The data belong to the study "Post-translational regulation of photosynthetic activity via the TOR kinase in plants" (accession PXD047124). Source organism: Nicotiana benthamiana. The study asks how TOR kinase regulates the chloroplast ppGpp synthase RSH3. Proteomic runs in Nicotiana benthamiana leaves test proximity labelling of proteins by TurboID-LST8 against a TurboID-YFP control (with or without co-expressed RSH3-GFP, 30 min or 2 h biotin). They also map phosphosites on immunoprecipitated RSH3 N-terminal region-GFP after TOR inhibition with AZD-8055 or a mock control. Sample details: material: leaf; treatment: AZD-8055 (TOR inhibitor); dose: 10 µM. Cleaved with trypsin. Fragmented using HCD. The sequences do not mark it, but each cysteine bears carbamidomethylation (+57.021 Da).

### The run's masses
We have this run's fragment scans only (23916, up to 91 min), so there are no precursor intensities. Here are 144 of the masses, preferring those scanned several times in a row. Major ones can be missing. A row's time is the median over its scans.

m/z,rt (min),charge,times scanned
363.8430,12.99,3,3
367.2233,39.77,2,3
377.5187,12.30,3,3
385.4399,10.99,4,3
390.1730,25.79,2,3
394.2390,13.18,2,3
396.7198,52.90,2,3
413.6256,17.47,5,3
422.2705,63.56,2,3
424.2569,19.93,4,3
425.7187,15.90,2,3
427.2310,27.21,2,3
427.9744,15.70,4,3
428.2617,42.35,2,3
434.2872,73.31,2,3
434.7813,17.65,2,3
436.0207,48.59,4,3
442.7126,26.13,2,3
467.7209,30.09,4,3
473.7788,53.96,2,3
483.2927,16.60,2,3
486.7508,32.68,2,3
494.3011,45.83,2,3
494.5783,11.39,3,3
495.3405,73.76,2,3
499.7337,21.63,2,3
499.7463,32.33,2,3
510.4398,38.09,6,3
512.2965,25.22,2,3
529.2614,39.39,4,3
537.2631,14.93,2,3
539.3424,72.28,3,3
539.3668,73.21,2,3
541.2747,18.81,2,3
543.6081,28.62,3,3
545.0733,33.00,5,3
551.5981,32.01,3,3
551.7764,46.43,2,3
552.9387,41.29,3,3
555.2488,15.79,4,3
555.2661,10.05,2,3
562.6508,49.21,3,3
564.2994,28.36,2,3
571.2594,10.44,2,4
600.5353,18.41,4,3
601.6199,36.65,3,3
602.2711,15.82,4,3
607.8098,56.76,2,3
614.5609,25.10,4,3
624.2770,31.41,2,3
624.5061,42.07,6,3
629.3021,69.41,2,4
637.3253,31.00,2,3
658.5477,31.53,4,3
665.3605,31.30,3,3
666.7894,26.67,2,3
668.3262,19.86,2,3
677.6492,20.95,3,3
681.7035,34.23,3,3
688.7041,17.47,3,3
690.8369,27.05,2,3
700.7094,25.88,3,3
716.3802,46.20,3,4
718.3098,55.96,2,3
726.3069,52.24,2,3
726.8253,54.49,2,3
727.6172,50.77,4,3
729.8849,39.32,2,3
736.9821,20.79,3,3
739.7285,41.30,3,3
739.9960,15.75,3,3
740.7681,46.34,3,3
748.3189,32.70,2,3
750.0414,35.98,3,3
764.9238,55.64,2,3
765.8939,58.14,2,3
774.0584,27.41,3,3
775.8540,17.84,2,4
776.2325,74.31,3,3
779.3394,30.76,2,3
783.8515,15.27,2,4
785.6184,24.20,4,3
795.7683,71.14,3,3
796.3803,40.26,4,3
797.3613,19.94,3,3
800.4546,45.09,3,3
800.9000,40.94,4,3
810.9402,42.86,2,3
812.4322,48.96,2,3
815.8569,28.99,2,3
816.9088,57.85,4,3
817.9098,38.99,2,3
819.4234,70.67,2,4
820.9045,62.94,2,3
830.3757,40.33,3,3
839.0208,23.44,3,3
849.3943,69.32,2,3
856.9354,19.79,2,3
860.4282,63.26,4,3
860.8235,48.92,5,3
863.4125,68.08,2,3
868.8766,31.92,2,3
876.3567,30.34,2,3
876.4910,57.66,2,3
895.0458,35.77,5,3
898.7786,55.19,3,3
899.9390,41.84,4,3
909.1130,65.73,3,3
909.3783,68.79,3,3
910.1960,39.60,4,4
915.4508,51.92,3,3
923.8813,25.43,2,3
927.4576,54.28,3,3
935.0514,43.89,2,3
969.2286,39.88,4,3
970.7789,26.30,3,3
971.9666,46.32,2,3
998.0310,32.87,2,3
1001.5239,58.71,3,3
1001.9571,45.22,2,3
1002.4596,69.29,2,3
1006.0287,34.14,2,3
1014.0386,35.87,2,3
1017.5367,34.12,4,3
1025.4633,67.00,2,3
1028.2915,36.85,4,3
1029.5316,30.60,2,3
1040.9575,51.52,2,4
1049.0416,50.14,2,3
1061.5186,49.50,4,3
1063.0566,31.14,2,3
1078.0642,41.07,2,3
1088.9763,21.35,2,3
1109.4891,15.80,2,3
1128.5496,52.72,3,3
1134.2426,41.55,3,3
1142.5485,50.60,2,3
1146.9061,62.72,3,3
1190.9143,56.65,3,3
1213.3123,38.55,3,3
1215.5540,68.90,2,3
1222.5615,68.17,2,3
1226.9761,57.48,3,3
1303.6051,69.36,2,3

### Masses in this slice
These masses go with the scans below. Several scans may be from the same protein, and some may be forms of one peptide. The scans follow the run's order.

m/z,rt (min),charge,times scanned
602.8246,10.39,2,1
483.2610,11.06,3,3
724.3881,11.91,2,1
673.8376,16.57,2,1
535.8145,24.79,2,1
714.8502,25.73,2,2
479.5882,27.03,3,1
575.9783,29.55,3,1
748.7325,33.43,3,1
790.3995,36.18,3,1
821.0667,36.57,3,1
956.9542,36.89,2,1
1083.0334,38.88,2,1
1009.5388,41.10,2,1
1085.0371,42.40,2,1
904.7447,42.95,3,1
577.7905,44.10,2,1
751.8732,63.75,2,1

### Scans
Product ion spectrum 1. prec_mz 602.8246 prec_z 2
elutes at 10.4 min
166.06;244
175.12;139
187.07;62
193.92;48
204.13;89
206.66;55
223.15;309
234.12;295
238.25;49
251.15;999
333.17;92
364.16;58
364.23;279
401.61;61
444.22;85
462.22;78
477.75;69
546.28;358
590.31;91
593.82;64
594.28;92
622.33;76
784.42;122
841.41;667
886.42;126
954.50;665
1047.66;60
Peaks accounted for: 187.07 int. EG; 223.15 a2; 251.15 b2; 333.17 y3; 364.23 b3; 462.22 y4; 477.75 y9(2+); 546.28 y10(2+); 590.31 y5; 593.82 precursor-H2O(2+); 841.41 y8; 954.50 y9
First choice: LHIGGHKEGEK - 0.99

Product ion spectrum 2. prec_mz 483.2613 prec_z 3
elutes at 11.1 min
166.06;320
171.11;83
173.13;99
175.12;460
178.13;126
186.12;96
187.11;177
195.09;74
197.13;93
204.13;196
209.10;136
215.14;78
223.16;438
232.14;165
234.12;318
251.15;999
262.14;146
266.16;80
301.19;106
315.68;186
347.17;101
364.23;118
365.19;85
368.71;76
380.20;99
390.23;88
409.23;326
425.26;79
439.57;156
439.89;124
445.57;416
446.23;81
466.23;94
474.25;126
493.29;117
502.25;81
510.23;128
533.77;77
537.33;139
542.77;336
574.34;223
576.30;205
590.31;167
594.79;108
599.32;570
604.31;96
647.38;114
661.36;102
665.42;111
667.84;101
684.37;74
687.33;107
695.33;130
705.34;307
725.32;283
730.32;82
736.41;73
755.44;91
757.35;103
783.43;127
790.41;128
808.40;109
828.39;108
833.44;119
Relative to scan 1, the neutral mass is about 243.13 Da heavier. The peaks in common include scan 1's b2 and b3. Shifted by that mass, divided by the ion's charge: that scan's y3 to 576.30 (y5 here), y4 to 705.34 (y6 here), y5 to 833.44 (y7 here), y9(2+) to 599.32 (y11(2+) here), y10(2+) to 667.84 (y12(2+) here).
Peaks accounted for: 187.11 y3-NH3(2+); 223.16 a2; 251.15 b2; 262.14 y2; 364.23 b3; 365.19 int. HIGG; 380.20 int. GGHK; 390.23 y3; 445.57 y12(3+); 502.25 y4-NH3; 533.77 y10-H2O(2+); 542.77 y10(2+); 576.30 y5; 590.31 y11-H2O(2+); 599.32 y11(2+); 667.84 y12(2+); 687.33 y6-H2O; 705.34 y6; 833.44 y7
First choice: LHIGGHKEGEKDK - 0.99

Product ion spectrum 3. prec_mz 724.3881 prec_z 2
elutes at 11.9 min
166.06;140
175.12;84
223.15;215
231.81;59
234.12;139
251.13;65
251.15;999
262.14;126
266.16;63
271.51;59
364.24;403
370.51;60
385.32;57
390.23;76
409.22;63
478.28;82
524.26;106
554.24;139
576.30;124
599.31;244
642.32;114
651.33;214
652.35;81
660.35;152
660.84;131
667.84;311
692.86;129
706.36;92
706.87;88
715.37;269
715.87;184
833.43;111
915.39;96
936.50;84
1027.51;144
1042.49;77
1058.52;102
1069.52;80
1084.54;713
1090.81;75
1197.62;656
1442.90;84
The same neutral mass as scan 2, at another charge. Shared peaks include scan 2's b2, b3, y2, y3, y5, y7, y11(2+) and y12(2+).
Peaks accounted for: 223.15 a2; 251.15 b2; 262.14 y2; 266.16 int. HK; 364.24 b3; 390.23 y3; 478.28 b5; 576.30 y5; 599.31 y11(2+); 642.32 b12-H2O(2+); 651.33 b12(2+); 667.84 y12(2+); 715.37 precursor-H2O(2+); 715.87 precursor-NH3(2+); 833.43 y7; 1027.51 y9; 1058.52 b10; 1084.54 y10; 1197.62 y11
First choice: LHIGGHKEGEKDK - 0.99

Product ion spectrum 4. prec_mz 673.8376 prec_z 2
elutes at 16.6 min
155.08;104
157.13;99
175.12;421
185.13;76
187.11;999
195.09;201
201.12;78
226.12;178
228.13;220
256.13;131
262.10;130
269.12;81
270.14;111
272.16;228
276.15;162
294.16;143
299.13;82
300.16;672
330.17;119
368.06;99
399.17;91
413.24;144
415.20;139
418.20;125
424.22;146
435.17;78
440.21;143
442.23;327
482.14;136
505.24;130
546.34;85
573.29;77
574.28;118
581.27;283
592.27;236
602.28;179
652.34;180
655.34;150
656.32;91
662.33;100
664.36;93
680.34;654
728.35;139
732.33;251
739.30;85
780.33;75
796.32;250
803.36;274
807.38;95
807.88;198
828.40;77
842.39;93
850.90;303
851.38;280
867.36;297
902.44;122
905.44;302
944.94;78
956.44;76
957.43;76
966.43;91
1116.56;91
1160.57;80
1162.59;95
Peaks accounted for: 187.11 y2; 195.09 b2; 256.13 int. PGT; 270.14 y3-H2O; 272.16 int. VTA; 294.16 b3; 424.22 y5-H2O; 440.21 int. DVPQ; 442.23 y5; 581.27 b6; 652.34 a7; 662.33 b7-H2O; 680.34 b7; 905.44 b9; 1160.57 b12
First choice: GHVTADVPQPGTPA - 0.85 / none of these - 0.15

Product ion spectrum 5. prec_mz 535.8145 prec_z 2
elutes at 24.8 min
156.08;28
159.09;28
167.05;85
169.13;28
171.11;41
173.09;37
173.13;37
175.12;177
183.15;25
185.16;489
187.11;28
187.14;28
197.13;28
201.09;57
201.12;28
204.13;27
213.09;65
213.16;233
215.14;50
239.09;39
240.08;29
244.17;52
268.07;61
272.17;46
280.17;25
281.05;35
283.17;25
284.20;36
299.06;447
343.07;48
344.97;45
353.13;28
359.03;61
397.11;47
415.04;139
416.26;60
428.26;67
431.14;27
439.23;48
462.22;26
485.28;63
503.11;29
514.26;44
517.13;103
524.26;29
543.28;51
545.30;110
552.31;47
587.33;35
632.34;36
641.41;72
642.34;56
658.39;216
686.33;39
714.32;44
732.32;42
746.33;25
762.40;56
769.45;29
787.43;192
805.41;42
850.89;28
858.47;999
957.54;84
Peaks accounted for: 171.11 int. VA; 173.09 int. AE-CO; 175.12 y1; 185.16 a2; 201.09 int. AE; 213.16 b2; 284.20 b3; 416.26 y3; 545.30 y4; 658.39 y5; 787.43 y6; 858.47 y7; 957.54 y8
First choice: LVAELEQIR - 0.99

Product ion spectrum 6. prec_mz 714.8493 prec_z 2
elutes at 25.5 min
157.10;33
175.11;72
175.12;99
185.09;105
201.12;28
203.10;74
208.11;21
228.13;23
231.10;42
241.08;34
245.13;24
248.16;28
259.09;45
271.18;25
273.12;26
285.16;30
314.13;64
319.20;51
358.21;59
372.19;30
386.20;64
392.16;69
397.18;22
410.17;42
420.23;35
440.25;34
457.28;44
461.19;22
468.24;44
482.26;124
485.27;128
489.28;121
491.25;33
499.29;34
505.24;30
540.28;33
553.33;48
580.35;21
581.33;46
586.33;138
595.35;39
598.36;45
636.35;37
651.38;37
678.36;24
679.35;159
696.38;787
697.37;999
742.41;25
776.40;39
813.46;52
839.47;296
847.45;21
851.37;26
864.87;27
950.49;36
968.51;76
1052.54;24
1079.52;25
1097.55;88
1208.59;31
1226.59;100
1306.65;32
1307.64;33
Peaks accounted for: 175.11 a2; 185.09 b2-H2O; 203.10 b2; 248.16 y2; 314.13 b3-H2O; 319.20 y3; 358.21 int. PFL; 420.23 y7(2+); 461.19 b4; 482.26 y4; 540.28 y9-H2O(2+); 595.35 y5; 742.41 y6; 839.47 y7; 950.49 y8-H2O; 968.51 y8; 1097.55 y9; 1208.59 y10-H2O; 1226.59 y10
First choice: TTEEEPFLYATK - 0.99

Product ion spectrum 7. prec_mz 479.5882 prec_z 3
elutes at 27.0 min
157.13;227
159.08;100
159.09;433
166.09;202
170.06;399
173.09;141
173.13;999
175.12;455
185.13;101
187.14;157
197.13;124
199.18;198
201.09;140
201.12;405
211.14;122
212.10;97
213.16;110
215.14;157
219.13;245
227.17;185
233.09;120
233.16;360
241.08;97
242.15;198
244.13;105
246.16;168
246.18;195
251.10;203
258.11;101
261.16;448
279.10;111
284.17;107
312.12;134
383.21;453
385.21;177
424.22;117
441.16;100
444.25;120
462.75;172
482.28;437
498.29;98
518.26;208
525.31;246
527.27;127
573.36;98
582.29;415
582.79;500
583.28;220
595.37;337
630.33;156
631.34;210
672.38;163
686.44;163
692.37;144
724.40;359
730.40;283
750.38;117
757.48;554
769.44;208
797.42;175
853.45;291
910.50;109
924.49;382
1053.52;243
Peaks accounted for: 175.12 y1; 246.16 y2; 383.21 y3; 462.75 y8(2+); 482.28 y4; 518.26 y9-H2O(2+); 527.27 y9(2+); 582.29 y10-H2O(2+); 582.79 y10-NH3(2+); 595.37 y5; 724.40 y6; 853.45 y7; 924.49 y8; 1053.52 y9
First choice: AALQEAEELVHAR - 0.99

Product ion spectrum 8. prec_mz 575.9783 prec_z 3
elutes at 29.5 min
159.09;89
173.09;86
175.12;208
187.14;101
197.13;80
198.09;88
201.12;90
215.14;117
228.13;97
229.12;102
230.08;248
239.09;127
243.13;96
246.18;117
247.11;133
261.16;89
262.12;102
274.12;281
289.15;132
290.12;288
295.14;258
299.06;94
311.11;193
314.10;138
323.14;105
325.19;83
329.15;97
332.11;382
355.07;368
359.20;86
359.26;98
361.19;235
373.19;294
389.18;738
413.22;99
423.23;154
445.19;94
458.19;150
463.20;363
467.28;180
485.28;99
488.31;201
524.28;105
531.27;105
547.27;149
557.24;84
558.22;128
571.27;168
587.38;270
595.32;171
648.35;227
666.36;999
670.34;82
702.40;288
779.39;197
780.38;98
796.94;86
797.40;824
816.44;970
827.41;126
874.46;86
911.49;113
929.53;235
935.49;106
Peaks accounted for: 173.09 b2; 246.18 y2; 274.12 int. AAM; 289.15 b6-H2O(2+); 329.15 int. NDV; 359.26 y3; 423.23 b4; 458.19 int. NDVE; 488.31 y4; 524.28 b5; 587.38 y5; 595.32 b6; 648.35 b7-H2O; 666.36 b7; 702.40 y6; 779.39 b8-H2O; 797.40 b8; 816.44 y7; 929.53 y8
First choice: TALHTAAMINDVELVK - 0.99

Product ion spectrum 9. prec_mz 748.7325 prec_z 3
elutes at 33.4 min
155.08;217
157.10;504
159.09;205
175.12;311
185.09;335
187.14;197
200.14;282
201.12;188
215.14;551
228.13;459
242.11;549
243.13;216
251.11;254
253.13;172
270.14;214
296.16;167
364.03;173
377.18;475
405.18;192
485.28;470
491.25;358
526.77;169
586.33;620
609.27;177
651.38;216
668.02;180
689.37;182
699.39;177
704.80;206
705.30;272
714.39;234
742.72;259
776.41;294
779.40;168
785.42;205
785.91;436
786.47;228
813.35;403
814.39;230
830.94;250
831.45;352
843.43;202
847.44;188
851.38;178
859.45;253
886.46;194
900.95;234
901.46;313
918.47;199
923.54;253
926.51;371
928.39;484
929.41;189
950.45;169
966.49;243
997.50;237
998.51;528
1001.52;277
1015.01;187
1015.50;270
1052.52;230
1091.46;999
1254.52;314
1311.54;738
Peaks accounted for: 215.14 a2; 243.13 b2; 296.16 b3-H2O; 668.02 y18(3+); 742.72 precursor-H2O(3+); 779.40 b14(2+); 786.47 y7; 830.94 y14(2+); 831.45 y14(2+) 13C; 843.43 b15(2+); 886.46 y15-NH3(2+); 923.54 y8; 1001.52 y18(2+)
First choice: ELAAAQHDLQMLHVQIEAVK - 0.90

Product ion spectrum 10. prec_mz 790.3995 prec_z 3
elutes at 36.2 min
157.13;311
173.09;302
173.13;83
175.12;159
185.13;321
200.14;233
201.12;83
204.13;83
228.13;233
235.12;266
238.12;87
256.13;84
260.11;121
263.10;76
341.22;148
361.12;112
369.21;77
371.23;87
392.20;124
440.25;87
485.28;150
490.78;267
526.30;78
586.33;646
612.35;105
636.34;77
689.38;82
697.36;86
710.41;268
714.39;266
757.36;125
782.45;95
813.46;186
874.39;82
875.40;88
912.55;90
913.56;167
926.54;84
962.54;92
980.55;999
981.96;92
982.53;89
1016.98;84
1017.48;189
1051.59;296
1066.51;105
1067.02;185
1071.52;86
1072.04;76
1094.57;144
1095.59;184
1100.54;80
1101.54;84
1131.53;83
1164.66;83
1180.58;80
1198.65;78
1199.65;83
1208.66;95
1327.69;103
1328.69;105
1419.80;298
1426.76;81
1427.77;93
Peaks accounted for: 157.13 a2; 173.09 y4-NH3(2+); 185.13 b2; 228.13 int. LGG; 238.12 int. PGT-H2O; 256.13 int. PGT; 361.12 int. MND; 369.21 int. PGTL; 440.25 int. PGTLA; 490.78 y10(2+); 526.30 y11(2+); 612.35 y6; 782.45 y8; 962.54 y10-H2O; 980.55 y10; 1051.59 y11; 1164.66 y12; 1419.80 y15
First choice: AIMNDFEEPGTLAPTGLHLGGTK - 0.90

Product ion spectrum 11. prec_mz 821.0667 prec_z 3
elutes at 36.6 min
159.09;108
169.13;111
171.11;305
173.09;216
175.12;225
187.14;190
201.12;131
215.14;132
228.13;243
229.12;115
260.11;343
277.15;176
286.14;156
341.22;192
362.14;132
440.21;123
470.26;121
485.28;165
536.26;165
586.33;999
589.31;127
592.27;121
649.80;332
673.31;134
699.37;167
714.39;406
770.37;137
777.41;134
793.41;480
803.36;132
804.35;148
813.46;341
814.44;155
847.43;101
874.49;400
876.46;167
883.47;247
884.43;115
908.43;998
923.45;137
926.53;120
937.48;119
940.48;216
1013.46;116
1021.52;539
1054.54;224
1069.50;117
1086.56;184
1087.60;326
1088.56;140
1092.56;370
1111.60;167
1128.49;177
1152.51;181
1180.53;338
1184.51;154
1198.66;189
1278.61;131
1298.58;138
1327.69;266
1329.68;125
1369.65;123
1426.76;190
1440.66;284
Peaks accounted for: 171.11 b2; 286.14 b3; 589.31 y5; 649.80 b12(2+); 770.37 b7; 793.41 y7; 883.47 b8; 908.43 y8; 923.45 b9-NH3; 940.48 b9; 1021.52 y9; 1054.54 b10; 1092.56 y10; 1278.61 y12; 1298.58 b12; 1369.65 b13; 1440.66 b14
First choice: VADVDRNLGNEDAAIDGFEEAIK - 0.99

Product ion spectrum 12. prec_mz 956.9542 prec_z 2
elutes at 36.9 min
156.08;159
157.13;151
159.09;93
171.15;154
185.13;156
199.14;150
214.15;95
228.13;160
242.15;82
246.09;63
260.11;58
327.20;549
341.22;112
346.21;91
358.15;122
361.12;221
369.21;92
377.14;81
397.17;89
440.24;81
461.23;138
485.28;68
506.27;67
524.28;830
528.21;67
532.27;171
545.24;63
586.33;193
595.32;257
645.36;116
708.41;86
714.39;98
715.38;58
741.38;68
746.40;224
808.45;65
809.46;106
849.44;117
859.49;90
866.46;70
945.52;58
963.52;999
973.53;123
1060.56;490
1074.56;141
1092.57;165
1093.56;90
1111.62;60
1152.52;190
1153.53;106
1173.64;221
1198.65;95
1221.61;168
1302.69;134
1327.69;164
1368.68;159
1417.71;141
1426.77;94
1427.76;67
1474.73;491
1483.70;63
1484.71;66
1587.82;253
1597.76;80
Compared with scan 10, the neutral mass is about 456.28 Da lighter. Shared peaks include scan 10's b2. Shifted by that mass: that scan's y10 to 524.28 (y5 here), y11 to 595.32 (y6 here), y15 to 963.52 (y10 here).
Peaks accounted for: 156.08 y1; 157.13 a2; 185.13 b2; 361.12 int. MND; 369.21 int. PGTL; 377.14 int. NDF; 506.27 y5-H2O; 524.28 y5; 528.21 b5-NH3; 545.24 b5; 595.32 y6; 708.41 y7; 809.46 y8; 866.46 y9; 945.52 y10-H2O; 963.52 y10; 1074.56 y11-H2O; 1092.57 y11; 1221.61 y12; 1368.68 y13; 1483.70 y14; 1484.71 y14 13C; 1597.76 y15
First choice: AIMNDFEEPGTLAPTGLH - 0.99

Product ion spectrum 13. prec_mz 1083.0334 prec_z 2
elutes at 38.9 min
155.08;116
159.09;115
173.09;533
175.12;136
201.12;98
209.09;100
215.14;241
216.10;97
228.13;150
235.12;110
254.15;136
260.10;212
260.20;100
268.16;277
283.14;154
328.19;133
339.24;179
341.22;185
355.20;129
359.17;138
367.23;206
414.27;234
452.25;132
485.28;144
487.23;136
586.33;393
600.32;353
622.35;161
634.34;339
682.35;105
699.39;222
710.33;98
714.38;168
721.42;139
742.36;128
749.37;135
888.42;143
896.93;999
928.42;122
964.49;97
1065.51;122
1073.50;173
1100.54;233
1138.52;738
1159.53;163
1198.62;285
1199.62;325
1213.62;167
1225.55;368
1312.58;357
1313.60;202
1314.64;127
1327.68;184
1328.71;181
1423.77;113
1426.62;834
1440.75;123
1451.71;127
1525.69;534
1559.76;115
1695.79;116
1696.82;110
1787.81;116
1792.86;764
Peaks accounted for: 155.08 int. PG; 159.09 immonium W; 215.14 b2; 254.15 b3-H2O; 260.20 y2; 268.16 int. PGL; 355.20 b4-H2O; 367.23 int. PGLV; 452.25 b5-H2O; 622.35 b7-H2O; 634.34 y5; 721.42 b8-H2O; 749.37 y6; 888.42 y16-NH3(2+); 896.93 y16(2+); 1138.52 y9; 1225.55 y10; 1312.58 y11; 1426.62 y12; 1525.69 y13; 1695.79 y15; 1792.86 y16
First choice: LTGTPGLVNSSPYEDGWMIK - 0.75 / none of these - 0.25

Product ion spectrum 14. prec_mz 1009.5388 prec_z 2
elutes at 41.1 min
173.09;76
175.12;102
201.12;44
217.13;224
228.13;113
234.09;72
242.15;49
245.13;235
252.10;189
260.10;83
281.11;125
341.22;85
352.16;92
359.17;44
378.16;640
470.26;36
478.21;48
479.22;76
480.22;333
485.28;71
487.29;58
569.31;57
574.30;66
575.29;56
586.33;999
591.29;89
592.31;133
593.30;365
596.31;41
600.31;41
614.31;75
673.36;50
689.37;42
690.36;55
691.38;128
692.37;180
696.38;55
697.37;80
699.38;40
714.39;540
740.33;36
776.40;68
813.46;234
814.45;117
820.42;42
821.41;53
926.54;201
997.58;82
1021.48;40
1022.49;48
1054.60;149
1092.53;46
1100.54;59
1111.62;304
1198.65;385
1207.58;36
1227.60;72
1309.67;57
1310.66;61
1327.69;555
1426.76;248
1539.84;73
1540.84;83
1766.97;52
Peaks accounted for: nothing assigned
First choice: unidentified

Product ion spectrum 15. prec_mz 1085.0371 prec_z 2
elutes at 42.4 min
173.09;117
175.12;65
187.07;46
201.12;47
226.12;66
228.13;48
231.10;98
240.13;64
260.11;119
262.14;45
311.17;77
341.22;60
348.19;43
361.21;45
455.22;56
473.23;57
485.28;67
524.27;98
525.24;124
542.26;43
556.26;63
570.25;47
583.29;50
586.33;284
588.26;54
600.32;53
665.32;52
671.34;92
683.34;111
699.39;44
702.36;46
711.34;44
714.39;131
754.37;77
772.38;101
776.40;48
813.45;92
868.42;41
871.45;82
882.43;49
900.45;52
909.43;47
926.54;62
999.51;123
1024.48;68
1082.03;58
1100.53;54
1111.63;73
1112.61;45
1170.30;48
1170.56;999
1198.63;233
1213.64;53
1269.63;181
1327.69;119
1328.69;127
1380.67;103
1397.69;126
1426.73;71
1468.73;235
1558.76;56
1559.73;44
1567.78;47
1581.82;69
Peaks accounted for: 187.07 b2; 201.12 int. LS; 228.13 int. QV; 262.14 y2; 361.21 y3; 524.27 y4; 570.25 b7-H2O; 588.26 b7; 671.34 y5; 683.34 b8-H2O; 754.37 b9-H2O; 772.38 b9; 871.45 y7; 882.43 b10-H2O; 900.45 b10; 999.51 b11; 1170.56 y10; 1269.63 y11; 1380.67 y12-NH3; 1397.69 y12; 1468.73 y13; 1581.82 y14
First choice: DALSGGSLAQVPSDSLFYVDK - 0.99

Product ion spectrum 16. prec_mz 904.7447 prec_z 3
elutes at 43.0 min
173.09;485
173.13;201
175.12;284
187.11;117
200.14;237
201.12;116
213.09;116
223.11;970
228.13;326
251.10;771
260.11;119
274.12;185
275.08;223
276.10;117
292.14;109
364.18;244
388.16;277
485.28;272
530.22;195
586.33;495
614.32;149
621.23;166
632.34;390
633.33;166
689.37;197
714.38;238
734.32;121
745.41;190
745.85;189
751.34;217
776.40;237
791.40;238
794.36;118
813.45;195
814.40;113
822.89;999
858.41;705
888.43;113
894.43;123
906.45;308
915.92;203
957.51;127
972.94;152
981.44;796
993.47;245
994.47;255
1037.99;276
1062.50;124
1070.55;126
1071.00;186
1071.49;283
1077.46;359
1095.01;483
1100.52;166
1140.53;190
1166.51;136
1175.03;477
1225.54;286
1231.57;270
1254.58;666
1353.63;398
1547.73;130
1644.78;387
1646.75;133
Peaks accounted for: 173.09 int. TA; 175.12 y1; 200.14 int. NI-CO; 223.11 a2; 228.13 int. NI; 251.10 b2; 274.12 int. LC; 275.08 int. CN; 292.14 int. PGH; 364.18 b3; 388.16 int. LCN; 621.23 b5-NH3; 734.32 b6-NH3; 745.85 y13(2+); 751.34 b6; 791.40 y7; 822.89 y15(2+); 858.41 y16(2+); 888.43 y8-H2O; 906.45 y8; 915.92 y17(2+); 972.94 y18-NH3(2+); 981.44 y18(2+); 993.47 y9; 994.47 y9 13C; 1037.99 y19(2+); 1095.01 y20(2+); 1140.53 y10; 1166.51 y21-NH3(2+); 1175.03 y21(2+); 1231.57 y22(2+); 1254.58 y11; 1353.63 y12; 1547.73 y14; 1644.78 y15
First choice: SYLCNIMDAPGHVNFSDEMTAALR - 0.99

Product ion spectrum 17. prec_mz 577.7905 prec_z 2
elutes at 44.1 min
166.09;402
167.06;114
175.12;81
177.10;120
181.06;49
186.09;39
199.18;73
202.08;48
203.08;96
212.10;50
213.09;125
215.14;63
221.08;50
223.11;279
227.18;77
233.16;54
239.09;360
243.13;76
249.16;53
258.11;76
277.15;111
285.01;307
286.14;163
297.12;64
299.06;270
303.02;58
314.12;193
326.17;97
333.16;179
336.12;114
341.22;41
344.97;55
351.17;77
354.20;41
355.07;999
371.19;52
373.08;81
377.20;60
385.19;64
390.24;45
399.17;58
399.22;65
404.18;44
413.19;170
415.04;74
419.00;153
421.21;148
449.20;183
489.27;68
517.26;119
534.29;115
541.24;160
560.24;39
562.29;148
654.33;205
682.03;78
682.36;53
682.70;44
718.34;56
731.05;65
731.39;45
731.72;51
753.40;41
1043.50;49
Peaks accounted for: 166.09 y1; 223.11 y2; 286.14 b3; 333.16 y3-H2O; 351.17 y3; 421.21 a4; 449.20 b4; 534.29 a5; 562.29 b5
First choice: LGDYLLEQGF - 0.99

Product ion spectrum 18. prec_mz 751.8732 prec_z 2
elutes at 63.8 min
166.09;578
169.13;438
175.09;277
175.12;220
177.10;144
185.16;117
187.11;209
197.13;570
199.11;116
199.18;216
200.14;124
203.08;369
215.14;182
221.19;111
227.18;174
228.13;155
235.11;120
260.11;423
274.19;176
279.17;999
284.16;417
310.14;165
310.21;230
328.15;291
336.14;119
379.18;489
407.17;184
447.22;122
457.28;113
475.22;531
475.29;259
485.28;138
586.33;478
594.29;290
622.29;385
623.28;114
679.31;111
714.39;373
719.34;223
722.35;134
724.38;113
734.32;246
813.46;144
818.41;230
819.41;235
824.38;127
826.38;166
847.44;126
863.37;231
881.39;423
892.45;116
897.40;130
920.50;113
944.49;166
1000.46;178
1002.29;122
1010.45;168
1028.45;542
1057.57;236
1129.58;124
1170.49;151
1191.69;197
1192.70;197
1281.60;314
Peaks accounted for: 166.09 y1; 175.09 a2; 203.08 b2; 260.11 b3; 279.17 y2; 310.14 int. PTE-H2O; 310.21 int. PVL; 328.15 int. PTE; 336.14 int. MGF; 379.18 a4; 407.17 b4; 475.22 int. FPTE; 475.29 y4; 622.29 int. PTEFF; 719.34 int. PTEFFP; 734.32 b7; 863.37 b8-H2O; 881.39 b8; 1000.46 a9; 1010.45 b9-H2O; 1028.45 b9
First choice: AMGFPTEFFPVLF - 0.99

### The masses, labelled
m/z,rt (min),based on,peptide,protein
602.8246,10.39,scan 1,LHIGGHKEGEK,DNA topoisomerase 1 (A0A1U7XX14)
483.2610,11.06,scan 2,LHIGGHKEGEKDK,DNA topoisomerase 1 (A0A1U7XX14)
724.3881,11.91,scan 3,LHIGGHKEGEKDK,DNA topoisomerase 1 (A0A1U7XX14)
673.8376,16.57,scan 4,GHVTADVPQPGTPA,SNU114 homolog (A0A1U7Y0V7)
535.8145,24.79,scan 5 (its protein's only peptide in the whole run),LVAELEQIR,Transcription factor GTE7-like (A0A1U7VAB2) (rests on one peptide)
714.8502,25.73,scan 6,TTEEEPFLYATK,Pre-mRNA-processing protein 40A isoform X1 (A0A1U7VTP2)
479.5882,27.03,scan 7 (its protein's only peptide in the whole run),AALQEAEELVHAR,Uncharacterized protein LOC104246514 (A0A1U7Y932) (rests on one peptide)
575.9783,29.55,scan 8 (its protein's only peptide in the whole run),TALHTAAMINDVELVK,RING-type E3 ubiquitin transferase (A0A1U7WVB3) (rests on one peptide)
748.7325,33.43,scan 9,ELAAAQHDLQMLHVQIEAVK,Protein FLX-like 2 (A0A1U7WZN3)
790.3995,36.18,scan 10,AIMNDFEEPGTLAPTGLHLGGTK,Profilin (A0A1U7WGL4)
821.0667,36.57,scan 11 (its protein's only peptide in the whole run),VADVDRNLGNEDAAIDGFEEAIK,Uncharacterized protein LOC104216841 isoform X1 (A0A1U7VTN0) (rests on one peptide)
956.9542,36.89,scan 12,AIMNDFEEPGTLAPTGLH,Profilin (A0A1U7WGL4)
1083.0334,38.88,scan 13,LTGTPGLVNSSPYEDGWMIK (uncertain),-
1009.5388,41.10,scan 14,unknown,-
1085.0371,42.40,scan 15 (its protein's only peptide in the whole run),DALSGGSLAQVPSDSLFYVDK,Ribosome biogenesis protein NOP53 (A0A1U7YYY5) (rests on one peptide)
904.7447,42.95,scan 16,SYLCNIMDAPGHVNFSDEMTAALR,SNU114 homolog (A0A1U7Y0V7)
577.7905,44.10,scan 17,LGDYLLEQGF,Profilin (A0A1U7WGL4)
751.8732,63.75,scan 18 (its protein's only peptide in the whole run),AMGFPTEFFPVLF,"Citrate synthase, glyoxysomal (A0AC58TKB5) (rests on one peptide)"

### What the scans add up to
- Scans 1, 2 and 3: 2 peptides of DNA topoisomerase 1 (LOC104238721, A0A1U7XX14, Nicotiana sylvestris). These scans cover residues 12-24 of its 103 residues.
- Scans 4 and 16: 2 peptides of SNU114 homolog (LOC104242211, A0A1U7Y0V7, Nicotiana sylvestris). These scans cover residues 208-231 and 869-882 of its 987 residues.
- Scans 10, 12 and 17: 3 peptides of Profilin (LOC104226181, A0A1U7WGL4, Nicotiana sylvestris). These scans cover residues 49-71 and 122-131 of its 131 residues.